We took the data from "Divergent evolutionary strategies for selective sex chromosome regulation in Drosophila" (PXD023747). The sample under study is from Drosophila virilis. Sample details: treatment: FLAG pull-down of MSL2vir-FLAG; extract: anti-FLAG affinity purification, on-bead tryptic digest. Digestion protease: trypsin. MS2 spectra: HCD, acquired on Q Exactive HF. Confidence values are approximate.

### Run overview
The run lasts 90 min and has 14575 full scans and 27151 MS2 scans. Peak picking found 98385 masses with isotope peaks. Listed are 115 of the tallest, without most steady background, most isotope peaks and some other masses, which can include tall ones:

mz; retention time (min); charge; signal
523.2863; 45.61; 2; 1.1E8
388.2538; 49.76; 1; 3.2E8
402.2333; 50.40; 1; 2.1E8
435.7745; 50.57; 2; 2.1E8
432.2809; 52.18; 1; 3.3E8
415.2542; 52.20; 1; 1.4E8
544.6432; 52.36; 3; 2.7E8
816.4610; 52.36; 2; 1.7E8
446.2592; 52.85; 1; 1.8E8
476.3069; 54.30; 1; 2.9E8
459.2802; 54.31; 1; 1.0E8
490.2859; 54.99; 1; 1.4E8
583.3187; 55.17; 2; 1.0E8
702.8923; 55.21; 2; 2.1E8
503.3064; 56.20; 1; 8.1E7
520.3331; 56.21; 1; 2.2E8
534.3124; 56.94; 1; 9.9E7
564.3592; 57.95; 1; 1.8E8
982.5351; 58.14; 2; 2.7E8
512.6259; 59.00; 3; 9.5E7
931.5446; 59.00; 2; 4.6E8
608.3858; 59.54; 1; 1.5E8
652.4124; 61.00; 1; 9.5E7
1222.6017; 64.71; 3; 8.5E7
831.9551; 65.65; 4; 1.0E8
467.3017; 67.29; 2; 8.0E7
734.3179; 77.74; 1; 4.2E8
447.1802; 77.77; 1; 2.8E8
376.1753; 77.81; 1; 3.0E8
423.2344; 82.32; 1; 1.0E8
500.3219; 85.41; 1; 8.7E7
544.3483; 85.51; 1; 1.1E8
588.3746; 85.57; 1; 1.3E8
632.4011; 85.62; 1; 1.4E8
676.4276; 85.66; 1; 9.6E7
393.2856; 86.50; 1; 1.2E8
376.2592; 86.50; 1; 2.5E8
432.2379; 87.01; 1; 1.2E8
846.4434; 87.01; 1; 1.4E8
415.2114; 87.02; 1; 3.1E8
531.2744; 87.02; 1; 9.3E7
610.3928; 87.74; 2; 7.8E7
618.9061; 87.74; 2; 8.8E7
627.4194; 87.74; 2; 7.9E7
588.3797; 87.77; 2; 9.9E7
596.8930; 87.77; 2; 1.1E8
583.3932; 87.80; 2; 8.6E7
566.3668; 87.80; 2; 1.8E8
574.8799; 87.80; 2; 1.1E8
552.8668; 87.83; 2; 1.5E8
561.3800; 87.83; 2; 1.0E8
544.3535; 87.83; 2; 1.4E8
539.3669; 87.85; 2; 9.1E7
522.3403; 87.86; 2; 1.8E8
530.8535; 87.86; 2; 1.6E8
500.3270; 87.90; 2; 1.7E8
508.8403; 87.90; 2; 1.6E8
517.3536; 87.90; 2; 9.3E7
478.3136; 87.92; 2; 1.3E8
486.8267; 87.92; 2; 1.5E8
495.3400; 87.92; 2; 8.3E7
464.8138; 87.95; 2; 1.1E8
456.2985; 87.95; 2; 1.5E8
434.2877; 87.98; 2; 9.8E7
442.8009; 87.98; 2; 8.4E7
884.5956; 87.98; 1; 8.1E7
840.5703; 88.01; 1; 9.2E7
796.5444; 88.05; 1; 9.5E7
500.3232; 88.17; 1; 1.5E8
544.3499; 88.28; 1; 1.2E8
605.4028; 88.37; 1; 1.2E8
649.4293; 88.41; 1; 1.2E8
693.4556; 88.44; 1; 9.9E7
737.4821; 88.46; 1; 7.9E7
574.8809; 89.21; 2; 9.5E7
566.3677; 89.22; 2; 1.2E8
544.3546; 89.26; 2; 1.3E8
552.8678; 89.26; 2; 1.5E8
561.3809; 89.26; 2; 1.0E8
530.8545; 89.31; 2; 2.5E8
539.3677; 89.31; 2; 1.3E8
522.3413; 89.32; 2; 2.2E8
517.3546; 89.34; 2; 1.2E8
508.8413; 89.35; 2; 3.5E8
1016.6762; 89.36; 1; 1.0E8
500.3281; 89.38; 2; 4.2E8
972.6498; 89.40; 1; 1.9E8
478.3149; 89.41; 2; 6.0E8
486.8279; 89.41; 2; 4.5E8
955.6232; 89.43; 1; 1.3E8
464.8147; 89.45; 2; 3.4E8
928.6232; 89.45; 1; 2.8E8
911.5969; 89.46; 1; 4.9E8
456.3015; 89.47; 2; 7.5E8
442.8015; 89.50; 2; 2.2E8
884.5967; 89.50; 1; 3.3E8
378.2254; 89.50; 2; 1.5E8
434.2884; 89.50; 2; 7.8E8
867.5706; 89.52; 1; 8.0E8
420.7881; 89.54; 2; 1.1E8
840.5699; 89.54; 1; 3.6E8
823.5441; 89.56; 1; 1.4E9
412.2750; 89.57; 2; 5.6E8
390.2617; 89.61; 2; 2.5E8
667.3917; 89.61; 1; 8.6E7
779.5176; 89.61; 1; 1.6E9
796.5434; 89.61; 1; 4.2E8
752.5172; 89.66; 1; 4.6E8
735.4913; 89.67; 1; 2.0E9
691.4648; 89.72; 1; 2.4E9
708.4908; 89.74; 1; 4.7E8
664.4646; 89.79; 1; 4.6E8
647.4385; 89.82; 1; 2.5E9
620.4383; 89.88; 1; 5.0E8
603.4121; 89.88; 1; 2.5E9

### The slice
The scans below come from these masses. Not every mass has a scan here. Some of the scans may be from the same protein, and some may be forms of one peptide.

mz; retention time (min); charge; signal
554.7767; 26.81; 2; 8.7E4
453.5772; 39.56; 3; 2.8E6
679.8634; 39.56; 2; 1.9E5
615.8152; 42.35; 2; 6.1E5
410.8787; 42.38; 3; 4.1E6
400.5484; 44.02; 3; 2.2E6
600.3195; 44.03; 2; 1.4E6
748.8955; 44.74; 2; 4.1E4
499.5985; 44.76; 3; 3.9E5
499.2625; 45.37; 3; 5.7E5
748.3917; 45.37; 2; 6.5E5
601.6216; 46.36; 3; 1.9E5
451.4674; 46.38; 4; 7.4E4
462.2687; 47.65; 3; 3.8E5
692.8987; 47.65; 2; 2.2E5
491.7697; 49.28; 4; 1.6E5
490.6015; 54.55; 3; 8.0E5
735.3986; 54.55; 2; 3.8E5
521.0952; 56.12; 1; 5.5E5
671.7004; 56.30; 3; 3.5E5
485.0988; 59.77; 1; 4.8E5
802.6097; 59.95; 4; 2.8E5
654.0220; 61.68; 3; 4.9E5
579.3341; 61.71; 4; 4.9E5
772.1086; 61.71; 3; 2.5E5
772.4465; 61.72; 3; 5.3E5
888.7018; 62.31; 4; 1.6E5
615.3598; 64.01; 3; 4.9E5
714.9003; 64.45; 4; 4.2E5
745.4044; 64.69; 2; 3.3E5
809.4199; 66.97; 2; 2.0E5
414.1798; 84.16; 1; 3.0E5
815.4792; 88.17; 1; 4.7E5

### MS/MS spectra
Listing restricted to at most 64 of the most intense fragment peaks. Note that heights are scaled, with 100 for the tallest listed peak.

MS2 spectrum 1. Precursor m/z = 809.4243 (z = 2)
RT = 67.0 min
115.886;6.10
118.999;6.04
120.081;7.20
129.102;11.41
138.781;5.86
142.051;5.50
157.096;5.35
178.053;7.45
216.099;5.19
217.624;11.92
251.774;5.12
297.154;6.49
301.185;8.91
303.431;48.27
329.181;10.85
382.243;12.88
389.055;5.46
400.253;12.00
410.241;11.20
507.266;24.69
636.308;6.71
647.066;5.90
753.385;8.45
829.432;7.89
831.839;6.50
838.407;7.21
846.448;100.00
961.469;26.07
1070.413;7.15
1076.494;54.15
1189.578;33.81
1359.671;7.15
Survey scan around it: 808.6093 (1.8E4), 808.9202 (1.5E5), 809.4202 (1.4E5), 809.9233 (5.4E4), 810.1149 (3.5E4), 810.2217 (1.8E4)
Call: VGTGLIDDPLEAFNR as its M+1 isotope (secure)
From: E3 ubiquitin-protein ligase RBBP6 (Dvir\GJ20426, B4LPE7)
Peak labels: Imm-F (120.08); a2 (129.10); b2 (157.10); GTG internal (216.10); b4-H2O (297.15); GTGL internal (329.18); b5-H2O (410.24); y4 (507.27); y5 (636.31); y7 (846.45); y8 (961.47); y9 (1076.49); y10 (1189.58); y12 (1359.67)

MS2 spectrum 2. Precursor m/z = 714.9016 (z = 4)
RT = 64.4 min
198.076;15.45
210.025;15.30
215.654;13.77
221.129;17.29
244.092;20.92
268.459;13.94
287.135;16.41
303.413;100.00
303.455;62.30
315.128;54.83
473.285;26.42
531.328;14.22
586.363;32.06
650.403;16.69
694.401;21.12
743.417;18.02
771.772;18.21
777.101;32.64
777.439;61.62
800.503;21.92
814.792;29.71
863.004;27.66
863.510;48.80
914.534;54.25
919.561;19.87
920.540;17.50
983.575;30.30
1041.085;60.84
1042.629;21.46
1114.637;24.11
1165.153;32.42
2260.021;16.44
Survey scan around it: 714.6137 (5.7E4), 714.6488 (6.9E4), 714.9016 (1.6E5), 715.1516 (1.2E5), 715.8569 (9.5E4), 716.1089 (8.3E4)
Call: AGGEVLTFDQLALRSPTGKNTLLLQGR as its M+1 isotope (secure)
From: Large ribosomal subunit protein eL18 (Dvir\GJ13360, B4LI71)
Peak labels: DQ internal (244.09); a4 (287.14); b4 (315.13); y4 (473.29); y5 (586.36); y19 3+ (694.40); y20 3+ (743.42); y21 3+ (777.10); y21 3+ M+1 (777.44); y7 (800.50); y22 3+ (814.79); y16 2+ (863.00); y16 2+ M+1 (863.51); y8 (914.53); y18 2+ (983.58); y19 2+ (1041.09); y9 (1042.63); y20 2+ (1114.64); y21 2+ (1165.15)

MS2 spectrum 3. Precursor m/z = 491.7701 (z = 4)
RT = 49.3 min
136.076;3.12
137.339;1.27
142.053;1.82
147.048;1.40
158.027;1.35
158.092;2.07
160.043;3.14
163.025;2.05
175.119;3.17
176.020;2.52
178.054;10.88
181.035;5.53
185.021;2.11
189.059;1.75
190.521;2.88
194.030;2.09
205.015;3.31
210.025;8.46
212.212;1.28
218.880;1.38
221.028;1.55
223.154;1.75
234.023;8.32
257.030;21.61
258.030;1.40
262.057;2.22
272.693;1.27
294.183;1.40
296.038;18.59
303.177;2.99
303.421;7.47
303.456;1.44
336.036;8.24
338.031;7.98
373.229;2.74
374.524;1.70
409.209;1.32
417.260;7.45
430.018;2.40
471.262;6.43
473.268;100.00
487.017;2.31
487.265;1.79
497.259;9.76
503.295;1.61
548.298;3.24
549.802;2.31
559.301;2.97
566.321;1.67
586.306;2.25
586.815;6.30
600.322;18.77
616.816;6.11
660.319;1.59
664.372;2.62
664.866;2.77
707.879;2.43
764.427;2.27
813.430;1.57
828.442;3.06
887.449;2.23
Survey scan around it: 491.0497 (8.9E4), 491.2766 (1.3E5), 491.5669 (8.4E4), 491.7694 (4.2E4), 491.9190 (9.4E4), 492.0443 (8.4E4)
Call: RLFMSKTNRPPMSLQR as its M+2 isotope (secure)
From: Large ribosomal subunit protein eL18 (Dvir\GJ13360, B4LI71)
Peak labels: y1-NH3 (158.09); y1 (175.12); y2 (303.18); b3 (417.26); prec-NH3 4+ (487.02); b12 3+ (487.27); y4 (503.30); b4 (548.30); y9 2+ (549.80); b9-NH3 2+ (559.30); y10 2+ (600.32); y11 2+ (664.37); b11 2+ (664.87); y12 2+ (707.88); y7 (828.44)

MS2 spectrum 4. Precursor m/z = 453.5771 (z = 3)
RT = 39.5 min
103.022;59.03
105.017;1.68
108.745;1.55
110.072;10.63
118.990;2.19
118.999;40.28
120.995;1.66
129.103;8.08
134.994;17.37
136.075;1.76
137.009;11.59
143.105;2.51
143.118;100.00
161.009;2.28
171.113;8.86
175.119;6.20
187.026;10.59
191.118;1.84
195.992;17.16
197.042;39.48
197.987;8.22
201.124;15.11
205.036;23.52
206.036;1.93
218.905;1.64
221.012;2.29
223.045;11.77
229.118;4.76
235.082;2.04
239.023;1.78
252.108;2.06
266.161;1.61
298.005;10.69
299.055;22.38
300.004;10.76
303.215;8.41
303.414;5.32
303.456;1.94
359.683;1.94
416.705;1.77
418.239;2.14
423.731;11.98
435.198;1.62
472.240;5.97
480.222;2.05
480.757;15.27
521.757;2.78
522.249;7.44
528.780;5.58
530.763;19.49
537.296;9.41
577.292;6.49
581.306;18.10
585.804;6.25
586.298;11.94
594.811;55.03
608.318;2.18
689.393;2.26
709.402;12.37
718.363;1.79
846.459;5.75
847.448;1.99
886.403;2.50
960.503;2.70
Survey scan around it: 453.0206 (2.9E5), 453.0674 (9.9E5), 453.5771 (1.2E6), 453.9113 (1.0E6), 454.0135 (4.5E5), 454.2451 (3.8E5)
Call: GIDINHKYDRK (secure)
From: Large ribosomal subunit protein eL18 (Dvir\GJ13360, B4LI71)
Peak labels: Imm-H (110.07); y1-H2O (129.10); Imm-Y (136.08); a2 (143.12); b2 (171.11); ID-CO internal (201.12); ID internal (229.12); NH internal (252.11); HK internal (266.16); y2 (303.22); y3 (418.24); y6 2+ (423.73); YDR internal (435.20); y7-NH3 2+ (472.24); DINH internal (480.22); y7 2+ (480.76); y8-NH3 2+ (528.78); y8 2+ (537.30); y4 (581.31); y9-H2O 2+ (585.80); y9-NH3 2+ (586.30); y9 2+ (594.81); y5 (709.40); y6 (846.46); y7 (960.50)

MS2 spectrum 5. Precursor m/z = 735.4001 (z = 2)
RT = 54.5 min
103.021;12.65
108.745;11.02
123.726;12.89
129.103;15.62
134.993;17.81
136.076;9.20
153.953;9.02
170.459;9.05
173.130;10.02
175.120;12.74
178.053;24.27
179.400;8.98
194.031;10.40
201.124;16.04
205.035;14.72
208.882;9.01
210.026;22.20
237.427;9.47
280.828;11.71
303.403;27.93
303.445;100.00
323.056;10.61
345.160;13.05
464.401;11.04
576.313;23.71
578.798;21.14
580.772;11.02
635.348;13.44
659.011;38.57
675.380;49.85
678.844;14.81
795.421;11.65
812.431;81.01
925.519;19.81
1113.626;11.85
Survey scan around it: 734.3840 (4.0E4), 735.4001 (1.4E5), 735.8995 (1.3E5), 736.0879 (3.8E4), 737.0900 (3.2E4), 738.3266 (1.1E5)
Call: LSLC(cam)ALHVTQTAR (secure)
From: Large ribosomal subunit protein eL18 (Dvir\GJ13360, B4LI71)
Peak labels: a2 (173.13); y1 (175.12); b2 (201.12); LC(cam)A internal (345.16); y5 (576.31); y10 2+ (578.80); y11 2+ (635.35); y6 (675.38); b7 (795.42); y7 (812.43); y8 (925.52)

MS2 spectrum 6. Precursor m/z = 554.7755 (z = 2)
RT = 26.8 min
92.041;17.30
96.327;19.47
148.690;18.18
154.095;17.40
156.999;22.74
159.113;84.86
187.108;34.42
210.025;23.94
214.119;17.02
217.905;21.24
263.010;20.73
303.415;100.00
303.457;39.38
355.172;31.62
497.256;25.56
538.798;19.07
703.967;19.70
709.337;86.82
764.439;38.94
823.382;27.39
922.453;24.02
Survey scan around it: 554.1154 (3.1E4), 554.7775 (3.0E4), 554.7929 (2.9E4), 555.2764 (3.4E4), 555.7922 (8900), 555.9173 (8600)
Call: SVVNPDQGHR (favoured)
From: E3 ubiquitin-protein ligase RBBP6 (Dvir\GJ20426, B4LPE7), if the peptide is right
Peak labels: a2 (159.11); b2 (187.11); VN internal (214.12); y6 2+ (355.17); y4 (497.26); y6 (709.34); y7 (823.38); y8 (922.45)

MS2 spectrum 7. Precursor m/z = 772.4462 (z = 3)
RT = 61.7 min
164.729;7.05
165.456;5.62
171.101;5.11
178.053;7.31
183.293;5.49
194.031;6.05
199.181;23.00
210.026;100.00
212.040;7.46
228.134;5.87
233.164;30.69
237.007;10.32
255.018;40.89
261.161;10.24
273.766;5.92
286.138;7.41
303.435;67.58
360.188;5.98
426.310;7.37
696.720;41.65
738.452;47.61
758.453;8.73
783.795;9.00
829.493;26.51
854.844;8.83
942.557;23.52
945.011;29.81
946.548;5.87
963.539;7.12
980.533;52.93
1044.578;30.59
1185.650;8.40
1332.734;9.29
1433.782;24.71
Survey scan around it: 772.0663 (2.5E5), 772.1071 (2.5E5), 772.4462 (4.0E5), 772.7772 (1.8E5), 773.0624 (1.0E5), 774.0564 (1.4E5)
Call: ILKAGGEVLTFDQLALRSPTGK as its M+1 isotope (probable)
From: Large ribosomal subunit protein eL18 (Dvir\GJ13360, B4LI71)
Peak labels: a2 (199.18); b5-H2O 2+ (233.16); GEV internal (286.14); b4 (426.31); y20 3+ (696.72); y7 (758.45); y8 (829.49); y18 2+ (945.01); y19 2+ (980.53); y20 2+ (1044.58); y11 (1185.65); y12 (1332.73); y13 (1433.78)

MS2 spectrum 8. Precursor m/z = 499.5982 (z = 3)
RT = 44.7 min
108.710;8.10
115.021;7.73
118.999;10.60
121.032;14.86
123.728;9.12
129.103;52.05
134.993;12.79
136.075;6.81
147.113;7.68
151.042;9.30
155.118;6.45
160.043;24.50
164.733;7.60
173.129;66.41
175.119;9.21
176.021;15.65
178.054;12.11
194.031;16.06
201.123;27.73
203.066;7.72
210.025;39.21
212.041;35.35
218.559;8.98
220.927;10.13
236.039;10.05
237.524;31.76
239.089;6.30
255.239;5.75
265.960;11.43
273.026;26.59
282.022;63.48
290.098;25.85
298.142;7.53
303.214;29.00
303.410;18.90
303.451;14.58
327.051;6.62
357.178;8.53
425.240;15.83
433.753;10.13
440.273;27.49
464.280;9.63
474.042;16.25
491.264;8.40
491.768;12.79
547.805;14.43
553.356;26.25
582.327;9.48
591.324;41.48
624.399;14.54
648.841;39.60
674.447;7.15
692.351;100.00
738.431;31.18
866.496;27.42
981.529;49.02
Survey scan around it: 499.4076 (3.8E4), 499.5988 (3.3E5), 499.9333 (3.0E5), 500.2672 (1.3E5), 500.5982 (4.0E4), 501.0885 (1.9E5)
Call: ISDSIDQNALHRK (secure)
From: E3 ubiquitin-protein ligase RBBP6 (Dvir\GJ20426, B4LPE7)
Peak labels: y1-H2O (129.10); y1 (147.11); a2 (173.13); b2 (201.12); SD internal (203.07); SDS internal (290.10); b3-H2O (298.14); y2 (303.21); IDQ internal (357.18); y7-NH3 2+ (425.24); y7 2+ (433.75); y3 (440.27); y8 2+ (491.26); y9 2+ (547.81); y4 (553.36); y10-H2O 2+ (582.33); y10 2+ (591.32); y5 (624.40); y11 2+ (648.84); y12 2+ (692.35); y6 (738.43); y7 (866.50); y8 (981.53)

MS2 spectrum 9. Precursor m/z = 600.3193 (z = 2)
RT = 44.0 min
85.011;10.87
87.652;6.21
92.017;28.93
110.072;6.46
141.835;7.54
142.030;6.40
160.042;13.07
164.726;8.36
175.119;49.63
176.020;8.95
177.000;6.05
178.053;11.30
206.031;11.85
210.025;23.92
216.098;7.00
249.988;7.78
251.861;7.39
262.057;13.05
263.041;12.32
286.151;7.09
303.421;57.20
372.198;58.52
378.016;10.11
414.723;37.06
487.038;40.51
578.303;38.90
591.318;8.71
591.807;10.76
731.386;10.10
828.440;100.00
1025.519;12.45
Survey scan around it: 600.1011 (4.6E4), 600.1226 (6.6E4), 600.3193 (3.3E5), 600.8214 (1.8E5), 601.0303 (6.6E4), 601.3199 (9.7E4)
Call: TNRPPMSLQR (probable)
From: Large ribosomal subunit protein eL18 (Dvir\GJ13360, B4LI71)
Peak labels: y1 (175.12); b2 (216.10); y2-NH3 (286.15); b3 (372.20); y7 2+ (414.72); prec-H2O 2+ (591.32); prec-NH3 2+ (591.81); y6 (731.39); y7 (828.44); b9 (1025.52)

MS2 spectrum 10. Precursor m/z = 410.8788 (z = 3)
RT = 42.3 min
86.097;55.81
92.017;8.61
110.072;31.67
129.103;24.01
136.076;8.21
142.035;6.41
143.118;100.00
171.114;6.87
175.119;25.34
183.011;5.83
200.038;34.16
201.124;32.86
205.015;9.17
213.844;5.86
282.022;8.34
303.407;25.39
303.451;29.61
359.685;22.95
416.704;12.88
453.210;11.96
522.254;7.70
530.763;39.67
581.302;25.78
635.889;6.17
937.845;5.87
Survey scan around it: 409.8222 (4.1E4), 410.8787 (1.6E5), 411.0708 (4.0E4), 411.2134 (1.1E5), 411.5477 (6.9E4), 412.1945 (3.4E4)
Relative to scan 4, the neutral mass is about 128.09 Da lighter. Shared peaks include that scan's b2. Shifted by that mass, divided by the ion's charge: that scan's y2 to 175.12 (y1 here), y4 to 453.21 (y3 here), y5 to 581.30 (y4 here), y6 2+ to 359.69 (y5 2+ here), y7 2+ to 416.70 (y6 2+ here).
Call: GIDINHKYDR (secure)
From: Large ribosomal subunit protein eL18 (Dvir\GJ13360, B4LI71)
Peak labels: Imm-L/I (86.10); Imm-H (110.07); Imm-Y (136.08); a2 (143.12); b2 (171.11); y1 (175.12); y5 2+ (359.69); y6 2+ (416.70); y3 (453.21); y8-NH3 2+ (522.25); y8 2+ (530.76); y4 (581.30)

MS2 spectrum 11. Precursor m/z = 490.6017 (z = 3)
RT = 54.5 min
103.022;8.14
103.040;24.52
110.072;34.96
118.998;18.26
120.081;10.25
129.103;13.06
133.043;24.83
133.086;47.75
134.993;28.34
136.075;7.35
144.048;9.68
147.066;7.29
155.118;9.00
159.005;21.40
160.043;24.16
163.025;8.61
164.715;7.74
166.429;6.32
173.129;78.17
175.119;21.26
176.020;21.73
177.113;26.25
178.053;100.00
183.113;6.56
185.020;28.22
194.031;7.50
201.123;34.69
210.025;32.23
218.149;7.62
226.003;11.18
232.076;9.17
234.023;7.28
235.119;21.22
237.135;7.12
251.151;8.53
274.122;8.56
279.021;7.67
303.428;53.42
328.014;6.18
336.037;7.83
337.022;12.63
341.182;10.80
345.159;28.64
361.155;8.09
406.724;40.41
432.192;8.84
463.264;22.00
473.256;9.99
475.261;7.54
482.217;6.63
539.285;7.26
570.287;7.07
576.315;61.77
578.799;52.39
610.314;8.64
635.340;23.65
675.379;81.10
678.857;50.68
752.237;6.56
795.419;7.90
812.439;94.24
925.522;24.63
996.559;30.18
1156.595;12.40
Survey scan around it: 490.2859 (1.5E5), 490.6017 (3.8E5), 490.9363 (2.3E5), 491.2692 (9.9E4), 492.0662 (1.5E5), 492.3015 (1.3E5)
The same neutral mass as scan 5, in a different charge state and at about the same time. Recurring here: that scan's b7, y1, y5, y6, y7, y8, y10 2+ and y11 2+.
Call: LSLC(cam)ALHVTQTAR (secure)
From: Large ribosomal subunit protein eL18 (Dvir\GJ13360, B4LI71)
Peak labels: Imm-H (110.07); Imm-C(cam) (133.04); a2 (173.13); y1 (175.12); b2-H2O (183.11); b2 (201.12); C(cam)A internal (232.08); HV internal (237.14); LH internal (251.15); LC(cam) internal (274.12); LC(cam)A internal (345.16); SLC(cam) internal (361.16); y7 2+ (406.72); SLC(cam)A internal (432.19); y8 2+ (463.26); y4 (475.26); C(cam)ALH internal (482.22); y10-NH3 2+ (570.29); y5 (576.32); y10 2+ (578.80); y11 2+ (635.34); y6 (675.38); y12 2+ (678.86); b7 (795.42); y7 (812.44); y8 (925.52); y9 (996.56); y10 (1156.60)

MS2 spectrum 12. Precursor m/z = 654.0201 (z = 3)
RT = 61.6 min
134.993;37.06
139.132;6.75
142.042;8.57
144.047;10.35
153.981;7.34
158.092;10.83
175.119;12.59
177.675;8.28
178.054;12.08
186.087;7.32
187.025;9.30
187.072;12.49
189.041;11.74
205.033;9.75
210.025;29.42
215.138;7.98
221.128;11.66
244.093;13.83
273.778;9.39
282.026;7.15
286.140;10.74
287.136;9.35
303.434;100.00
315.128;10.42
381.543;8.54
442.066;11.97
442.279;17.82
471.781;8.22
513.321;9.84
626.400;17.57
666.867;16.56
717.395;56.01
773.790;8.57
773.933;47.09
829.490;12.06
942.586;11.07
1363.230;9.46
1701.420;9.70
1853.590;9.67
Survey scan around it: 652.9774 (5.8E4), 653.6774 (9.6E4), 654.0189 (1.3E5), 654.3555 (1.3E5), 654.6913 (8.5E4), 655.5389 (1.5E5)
Call: AGGEVLTFDQLALRSPTGK (probable)
From: Large ribosomal subunit protein eL18 (Dvir\GJ13360, B4LI71)
Peak labels: a3 (158.09); b3 (186.09); GGE internal (244.09); GEV internal (286.14); a4 (287.14); b4 (315.13); y9 2+ (471.78); y12 2+ (666.87); y13 2+ (717.40); y14 2+ (773.93); y8 (829.49); y9 (942.59)

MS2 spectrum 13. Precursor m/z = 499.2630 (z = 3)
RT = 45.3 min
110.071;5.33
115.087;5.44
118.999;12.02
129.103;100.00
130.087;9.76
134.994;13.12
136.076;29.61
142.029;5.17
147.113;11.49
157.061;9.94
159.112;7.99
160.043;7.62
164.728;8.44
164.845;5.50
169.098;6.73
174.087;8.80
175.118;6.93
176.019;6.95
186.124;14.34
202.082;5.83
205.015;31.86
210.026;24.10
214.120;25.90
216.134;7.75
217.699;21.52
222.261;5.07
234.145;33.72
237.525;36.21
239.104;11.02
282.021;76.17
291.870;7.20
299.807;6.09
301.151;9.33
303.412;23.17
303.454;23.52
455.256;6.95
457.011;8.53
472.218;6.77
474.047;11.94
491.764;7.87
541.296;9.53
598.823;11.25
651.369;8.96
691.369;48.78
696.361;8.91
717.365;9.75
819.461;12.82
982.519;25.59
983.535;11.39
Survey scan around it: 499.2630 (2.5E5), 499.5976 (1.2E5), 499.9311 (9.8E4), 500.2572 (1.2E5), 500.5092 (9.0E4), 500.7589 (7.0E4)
Call: NSVNVYKNETLSK (secure)
From: E3 ubiquitin-protein ligase RBBP6 (Dvir\GJ20426, B4LPE7)
Peak labels: y1-H2O (129.10); y1-NH3 (130.09); Imm-Y (136.08); y1 (147.11); a2 (174.09); b2 (202.08); y2-H2O (216.13); y2 (234.15); b3 (301.15); y8 2+ (491.76); y9 2+ (541.30); y6 (691.37); y7 (819.46); y8 (982.52)

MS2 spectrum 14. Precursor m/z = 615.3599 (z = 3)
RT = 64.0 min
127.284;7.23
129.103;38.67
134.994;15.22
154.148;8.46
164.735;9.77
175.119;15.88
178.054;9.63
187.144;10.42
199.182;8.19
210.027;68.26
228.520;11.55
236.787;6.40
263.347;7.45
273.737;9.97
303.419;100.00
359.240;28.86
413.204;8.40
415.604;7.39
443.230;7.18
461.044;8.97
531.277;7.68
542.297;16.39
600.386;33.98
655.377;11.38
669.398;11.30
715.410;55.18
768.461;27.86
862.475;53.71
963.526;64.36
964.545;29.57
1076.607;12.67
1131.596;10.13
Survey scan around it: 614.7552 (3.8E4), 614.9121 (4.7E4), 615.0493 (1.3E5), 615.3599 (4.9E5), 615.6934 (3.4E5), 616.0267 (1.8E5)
Call: ILKAGGEVLTFDQLALR (secure)
From: Large ribosomal subunit protein eL18 (Dvir\GJ13360, B4LI71)
Peak labels: y1 (175.12); a2 (199.18); y3 (359.24); y5 (600.39); b7 (669.40); y6 (715.41); b8 (768.46); y7 (862.48); y8 (963.53); y9 (1076.61)

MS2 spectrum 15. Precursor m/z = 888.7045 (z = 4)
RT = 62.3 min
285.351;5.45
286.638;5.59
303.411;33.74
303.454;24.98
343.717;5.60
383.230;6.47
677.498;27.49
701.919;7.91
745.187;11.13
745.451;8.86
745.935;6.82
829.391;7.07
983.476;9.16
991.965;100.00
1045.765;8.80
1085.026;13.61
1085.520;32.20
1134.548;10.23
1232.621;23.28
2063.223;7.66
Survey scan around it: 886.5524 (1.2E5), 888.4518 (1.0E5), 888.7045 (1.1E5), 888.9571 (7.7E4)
Call: QATATLVDSLSPVVSVPTQDISESNHRDNNVTR as its M+1 isotope (uncertain)
From: Uncharacterized protein, isoform A (Dvir\GJ16208, B4MDB1), if the peptide is right
Peak labels: SPVV internal (383.23); b28 3+ (983.48); y17 2+ (991.97); y19 2+ (1085.03); y19 2+ M+1 (1085.52); y20 2+ (1134.55); y22 2+ (1232.62)

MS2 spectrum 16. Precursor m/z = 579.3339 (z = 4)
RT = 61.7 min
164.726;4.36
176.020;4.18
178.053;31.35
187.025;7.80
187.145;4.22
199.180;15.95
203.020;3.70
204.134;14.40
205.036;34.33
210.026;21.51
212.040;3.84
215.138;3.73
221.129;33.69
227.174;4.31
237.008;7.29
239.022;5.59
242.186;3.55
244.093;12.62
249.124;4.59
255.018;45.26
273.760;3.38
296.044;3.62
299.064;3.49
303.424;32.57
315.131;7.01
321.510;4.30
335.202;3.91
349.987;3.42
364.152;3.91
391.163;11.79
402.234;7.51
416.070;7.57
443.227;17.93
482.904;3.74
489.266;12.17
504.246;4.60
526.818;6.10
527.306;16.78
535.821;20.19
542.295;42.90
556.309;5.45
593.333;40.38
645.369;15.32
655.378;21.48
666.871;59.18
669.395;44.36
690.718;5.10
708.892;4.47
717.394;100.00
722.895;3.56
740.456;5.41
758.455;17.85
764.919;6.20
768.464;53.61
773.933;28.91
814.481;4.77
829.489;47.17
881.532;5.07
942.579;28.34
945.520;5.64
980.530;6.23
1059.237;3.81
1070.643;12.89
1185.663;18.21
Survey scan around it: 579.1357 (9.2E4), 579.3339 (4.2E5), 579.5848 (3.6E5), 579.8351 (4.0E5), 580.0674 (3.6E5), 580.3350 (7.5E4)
Against scan 12, the neutral mass is about 354.27 Da heavier. Shared peaks include scan 12's y8, y9, y12 2+, y13 2+ and y14 2+. Moved by the same mass: that scan's b4 to 669.40 (b7 here).
Call: ILKAGGEVLTFDQLALRSPTGK (secure)
From: Large ribosomal subunit protein eL18 (Dvir\GJ13360, B4LI71)
Peak labels: LT-CO internal (187.15); a2 (199.18); y2 (204.13); LT internal (215.14); TF-CO internal (221.13); b2 (227.17); LK internal (242.19); DQ internal (244.09); TF internal (249.12); AGGE internal (315.13); b7 2+ (335.20); TFD internal (364.15); FDQ internal (391.16); y4 (402.23); y5 (489.27); FDQL internal (504.25); y10-H2O 2+ (526.82); y10-NH3 2+ (527.31); y10 2+ (535.82); y11 2+ (593.33); y6 (645.37); y12 2+ (666.87); b7 (669.40); y13 2+ (717.39); y7 (758.46); y14-H2O 2+ (764.92); b8 (768.46); y14 2+ (773.93); y8 (829.49); y9 (942.58); y19 2+ (980.53); y10 (1070.64); y11 (1185.66)

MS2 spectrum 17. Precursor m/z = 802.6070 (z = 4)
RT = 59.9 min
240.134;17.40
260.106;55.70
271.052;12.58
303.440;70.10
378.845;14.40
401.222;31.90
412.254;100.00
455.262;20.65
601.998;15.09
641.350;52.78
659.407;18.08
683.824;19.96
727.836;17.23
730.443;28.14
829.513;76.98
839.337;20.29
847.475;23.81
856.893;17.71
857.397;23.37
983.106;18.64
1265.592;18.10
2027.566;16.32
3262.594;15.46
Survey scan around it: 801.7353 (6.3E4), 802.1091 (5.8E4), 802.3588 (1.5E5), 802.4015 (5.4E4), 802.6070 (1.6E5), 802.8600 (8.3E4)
Call: MQGSEEEKIQAMMMQSTADYDPKTYHR as its M+2 isotope (uncertain)
From: E3 ubiquitin-protein ligase RBBP6 (Dvir\GJ20426, B4LPE7), if the peptide is right
Peak labels: b2 (260.11); y6 2+ (401.22); y11 2+ (683.82); y14 2+ (856.89); y14 2+ M+1 (857.40); y10 (1265.59)

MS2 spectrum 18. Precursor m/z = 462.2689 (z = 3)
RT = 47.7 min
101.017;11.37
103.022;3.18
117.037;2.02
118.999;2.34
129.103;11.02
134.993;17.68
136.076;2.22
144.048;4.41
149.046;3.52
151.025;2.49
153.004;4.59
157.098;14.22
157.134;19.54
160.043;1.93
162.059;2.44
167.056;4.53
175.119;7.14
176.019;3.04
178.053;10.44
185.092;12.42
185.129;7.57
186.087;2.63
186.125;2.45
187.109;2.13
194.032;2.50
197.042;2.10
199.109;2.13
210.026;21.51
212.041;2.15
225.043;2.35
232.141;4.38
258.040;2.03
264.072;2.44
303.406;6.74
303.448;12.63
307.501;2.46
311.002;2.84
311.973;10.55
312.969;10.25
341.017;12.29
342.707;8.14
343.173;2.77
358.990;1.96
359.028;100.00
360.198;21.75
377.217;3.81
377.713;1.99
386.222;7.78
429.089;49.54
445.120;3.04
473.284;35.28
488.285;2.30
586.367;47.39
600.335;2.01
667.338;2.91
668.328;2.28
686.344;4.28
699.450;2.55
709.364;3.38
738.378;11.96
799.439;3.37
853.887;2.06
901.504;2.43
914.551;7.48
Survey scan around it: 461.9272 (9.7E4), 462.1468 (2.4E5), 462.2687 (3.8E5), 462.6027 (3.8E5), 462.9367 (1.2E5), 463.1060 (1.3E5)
Call: SPTGKNTLLLQGR (secure)
From: Large ribosomal subunit protein eL18 (Dvir\GJ13360, B4LI71)
Peak labels: a2 (157.10); y1 (175.12); b2 (185.09); y2 (232.14); y3-NH3 (343.17); y3 (360.20); y4 (473.28); y5 (586.37); b7-H2O (668.33); b7 (686.34); y6 (699.45); b8 (799.44); y8 (914.55)

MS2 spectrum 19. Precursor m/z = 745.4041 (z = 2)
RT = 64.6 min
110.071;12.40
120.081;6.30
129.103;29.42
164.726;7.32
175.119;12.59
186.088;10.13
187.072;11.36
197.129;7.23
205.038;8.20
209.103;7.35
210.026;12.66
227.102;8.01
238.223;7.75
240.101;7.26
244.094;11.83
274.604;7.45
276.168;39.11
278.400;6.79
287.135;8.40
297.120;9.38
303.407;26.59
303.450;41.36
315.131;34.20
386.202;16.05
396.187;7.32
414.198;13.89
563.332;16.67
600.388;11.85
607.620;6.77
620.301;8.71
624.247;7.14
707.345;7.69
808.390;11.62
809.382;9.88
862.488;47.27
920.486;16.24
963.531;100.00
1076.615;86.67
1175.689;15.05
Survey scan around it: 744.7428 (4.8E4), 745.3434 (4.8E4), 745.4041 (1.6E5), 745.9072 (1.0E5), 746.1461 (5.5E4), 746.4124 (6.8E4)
Compared with scan 14, this peptide measures about 354.26 Da lighter. The peaks in common include that scan's y1, y5, y7, y8 and y9. Shifted by that mass: that scan's b7 to 315.13 (b4 here), b8 to 414.20 (b5 here).
Call: AGGEVLTFDQLALR (secure)
From: Large ribosomal subunit protein eL18 (Dvir\GJ13360, B4LI71)
Peak labels: Imm-F (120.08); y1 (175.12); b3 (186.09); GE internal (187.07); DQ internal (244.09); a4 (287.14); b4-H2O (297.12); b4 (315.13); a5 (386.20); b5-H2O (396.19); b5 (414.20); y5 (600.39); y7 (862.49); y8 (963.53); y9 (1076.62); y10 (1175.69)

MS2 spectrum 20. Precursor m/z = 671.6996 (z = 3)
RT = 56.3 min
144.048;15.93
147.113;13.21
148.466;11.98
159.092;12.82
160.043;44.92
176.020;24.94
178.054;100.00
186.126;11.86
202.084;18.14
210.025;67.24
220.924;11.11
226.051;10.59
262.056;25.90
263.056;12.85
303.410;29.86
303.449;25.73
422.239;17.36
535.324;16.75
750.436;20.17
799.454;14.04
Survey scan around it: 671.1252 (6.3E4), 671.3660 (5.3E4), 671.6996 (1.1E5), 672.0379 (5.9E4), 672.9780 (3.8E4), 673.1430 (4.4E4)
Call: NSVNVYKNETLSKLGAFK as its M+1 isotope (probable)
From: E3 ubiquitin-protein ligase RBBP6 (Dvir\GJ20426, B4LPE7)
Peak labels: y1 (147.11); b2 (202.08); y4 (422.24); y5 (535.32); y14 2+ (799.45)

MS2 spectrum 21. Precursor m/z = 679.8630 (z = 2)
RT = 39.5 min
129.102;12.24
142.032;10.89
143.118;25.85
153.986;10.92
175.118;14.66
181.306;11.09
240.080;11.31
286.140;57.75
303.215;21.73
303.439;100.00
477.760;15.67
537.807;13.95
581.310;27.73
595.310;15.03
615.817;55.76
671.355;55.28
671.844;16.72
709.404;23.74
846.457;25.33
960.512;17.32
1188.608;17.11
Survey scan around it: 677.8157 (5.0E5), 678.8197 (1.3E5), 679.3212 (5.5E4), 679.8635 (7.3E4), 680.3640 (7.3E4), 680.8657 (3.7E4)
The same neutral mass as scan 4, in a different charge state and at about the same time. Shared peaks include scan 4's y2, y4, y5, y6 and y7.
Call: GIDINHKYDRK (secure)
From: Large ribosomal subunit protein eL18 (Dvir\GJ13360, B4LI71)
Peak labels: y1-H2O (129.10); a2 (143.12); b3 (286.14); y2 (303.22); y4 (581.31); prec-NH3 2+ (671.36); y5 (709.40); y6 (846.46); y7 (960.51); y9 (1188.61)

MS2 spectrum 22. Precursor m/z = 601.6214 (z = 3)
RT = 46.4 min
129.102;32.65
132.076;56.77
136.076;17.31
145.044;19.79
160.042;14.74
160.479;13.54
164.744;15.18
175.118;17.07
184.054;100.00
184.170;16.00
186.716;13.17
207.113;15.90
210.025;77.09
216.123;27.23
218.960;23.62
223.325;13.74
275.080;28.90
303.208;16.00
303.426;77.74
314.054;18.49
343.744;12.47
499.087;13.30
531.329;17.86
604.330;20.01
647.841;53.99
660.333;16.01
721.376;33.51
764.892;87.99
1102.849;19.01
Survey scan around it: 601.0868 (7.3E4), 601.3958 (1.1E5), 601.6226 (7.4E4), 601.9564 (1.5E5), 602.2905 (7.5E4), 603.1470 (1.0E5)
Call: NC(cam)SFSSGKEQFEVKR (probable)
From: E3 ubiquitin-protein ligase RBBP6 (Dvir\GJ20426, B4LPE7)
Peak labels: y1 (175.12); b2 (275.08); y4 (531.33); y10 2+ (604.33); y11 2+ (647.84); y12 2+ (721.38); y13 2+ (764.89)

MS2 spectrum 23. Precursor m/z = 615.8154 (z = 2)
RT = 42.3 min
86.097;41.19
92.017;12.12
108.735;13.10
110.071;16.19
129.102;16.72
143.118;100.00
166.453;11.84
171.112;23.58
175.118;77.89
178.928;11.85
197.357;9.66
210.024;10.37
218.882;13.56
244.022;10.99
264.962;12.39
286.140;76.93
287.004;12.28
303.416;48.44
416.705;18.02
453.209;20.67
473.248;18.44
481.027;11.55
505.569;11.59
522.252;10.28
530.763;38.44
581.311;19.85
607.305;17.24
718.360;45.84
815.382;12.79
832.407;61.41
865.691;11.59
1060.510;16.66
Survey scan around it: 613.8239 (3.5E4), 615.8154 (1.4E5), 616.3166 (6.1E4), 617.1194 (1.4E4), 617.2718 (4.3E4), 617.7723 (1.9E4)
Same neutral mass as scan 10, in a different charge state and at about the same time. The peaks in common include scan 10's b2, y1, y3, y6 2+ and y8 2+.
Call: GIDINHKYDR (secure)
From: Large ribosomal subunit protein eL18 (Dvir\GJ13360, B4LI71)
Peak labels: Imm-L/I (86.10); Imm-H (110.07); a2 (143.12); b2 (171.11); y1 (175.12); b3 (286.14); y6 2+ (416.71); y3 (453.21); y7 2+ (473.25); y8-NH3 2+ (522.25); y8 2+ (530.76); prec-NH3 2+ (607.31); y5 (718.36); y6-NH3 (815.38); y6 (832.41); y8 (1060.51)

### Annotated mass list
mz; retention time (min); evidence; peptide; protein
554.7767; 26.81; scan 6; SVVNPDQGHR (uncertain); E3 ubiquitin-protein ligase RBBP6 (B4LPE7), if the peptide is right
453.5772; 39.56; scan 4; GIDINHKYDRK; Large ribosomal subunit protein eL18 (B4LI71)
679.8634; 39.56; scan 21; GIDINHKYDRK; Large ribosomal subunit protein eL18 (B4LI71)
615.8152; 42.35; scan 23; GIDINHKYDR; Large ribosomal subunit protein eL18 (B4LI71)
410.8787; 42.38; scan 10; GIDINHKYDR; Large ribosomal subunit protein eL18 (B4LI71)
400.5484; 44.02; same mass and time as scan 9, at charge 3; TNRPPMSLQR; Large ribosomal subunit protein eL18 (B4LI71)
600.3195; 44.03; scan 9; TNRPPMSLQR; Large ribosomal subunit protein eL18 (B4LI71)
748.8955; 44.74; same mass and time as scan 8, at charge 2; ISDSIDQNALHRK; E3 ubiquitin-protein ligase RBBP6 (B4LPE7)
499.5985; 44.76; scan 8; ISDSIDQNALHRK; E3 ubiquitin-protein ligase RBBP6 (B4LPE7)
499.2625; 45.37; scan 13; NSVNVYKNETLSK; E3 ubiquitin-protein ligase RBBP6 (B4LPE7)
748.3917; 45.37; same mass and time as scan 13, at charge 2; NSVNVYKNETLSK; E3 ubiquitin-protein ligase RBBP6 (B4LPE7)
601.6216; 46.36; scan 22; NC(cam)SFSSGKEQFEVKR; E3 ubiquitin-protein ligase RBBP6 (B4LPE7)
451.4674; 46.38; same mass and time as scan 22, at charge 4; NC(cam)SFSSGKEQFEVKR; E3 ubiquitin-protein ligase RBBP6 (B4LPE7)
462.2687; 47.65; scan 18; SPTGKNTLLLQGR; Large ribosomal subunit protein eL18 (B4LI71)
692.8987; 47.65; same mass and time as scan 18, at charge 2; SPTGKNTLLLQGR; Large ribosomal subunit protein eL18 (B4LI71)
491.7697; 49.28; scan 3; RLFMSKTNRPPMSLQR as its M+2 isotope; Large ribosomal subunit protein eL18 (B4LI71)
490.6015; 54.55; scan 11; LSLC(cam)ALHVTQTAR; Large ribosomal subunit protein eL18 (B4LI71)
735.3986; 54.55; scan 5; LSLC(cam)ALHVTQTAR; Large ribosomal subunit protein eL18 (B4LI71)
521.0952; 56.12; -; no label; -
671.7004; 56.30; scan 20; NSVNVYKNETLSKLGAFK as its M+1 isotope; E3 ubiquitin-protein ligase RBBP6 (B4LPE7)
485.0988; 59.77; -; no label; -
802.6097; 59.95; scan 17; MQGSEEEKIQAMMMQSTADYDPKTYHR as its M+2 isotope (uncertain); E3 ubiquitin-protein ligase RBBP6 (B4LPE7), if the peptide is right
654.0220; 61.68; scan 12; AGGEVLTFDQLALRSPTGK; Large ribosomal subunit protein eL18 (B4LI71)
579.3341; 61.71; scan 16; ILKAGGEVLTFDQLALRSPTGK; Large ribosomal subunit protein eL18 (B4LI71)
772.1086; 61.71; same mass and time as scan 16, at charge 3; ILKAGGEVLTFDQLALRSPTGK; Large ribosomal subunit protein eL18 (B4LI71)
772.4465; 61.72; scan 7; ILKAGGEVLTFDQLALRSPTGK as its M+1 isotope; Large ribosomal subunit protein eL18 (B4LI71)
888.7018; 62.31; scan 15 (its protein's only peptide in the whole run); QATATLVDSLSPVVSVPTQDISESNHRDNNVTR as its M+1 isotope (uncertain); Uncharacterized protein, isoform A (B4MDB1), if the peptide is right (rests on one peptide)
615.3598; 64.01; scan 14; ILKAGGEVLTFDQLALR; Large ribosomal subunit protein eL18 (B4LI71)
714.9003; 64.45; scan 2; AGGEVLTFDQLALRSPTGKNTLLLQGR as its M+1 isotope; Large ribosomal subunit protein eL18 (B4LI71)
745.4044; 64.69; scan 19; AGGEVLTFDQLALR; Large ribosomal subunit protein eL18 (B4LI71)
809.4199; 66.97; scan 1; VGTGLIDDPLEAFNR as its M+1 isotope; E3 ubiquitin-protein ligase RBBP6 (B4LPE7)
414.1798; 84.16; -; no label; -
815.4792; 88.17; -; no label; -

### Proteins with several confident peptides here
- Scans 1, 8, 13, 20 and 22: 5 peptides of E3 ubiquitin-protein ligase RBBP6 (Dvir\GJ20426, B4LPE7). These scans cover residues 165-179, 276-293, 551-565 and 890-902 of its 1248 residues. Scans 6 and 17 may belong here too.
- Scans 2, 3, 4, 5, 7, 9, 10, 11, 12, 14, 16, 18, 19, 21 and 23: 11 peptides of Large ribosomal subunit protein eL18 (Dvir\GJ13360, B4LI71). These scans cover residues 2-12, 50-65, 98-110 and 113-142 of its 188 residues.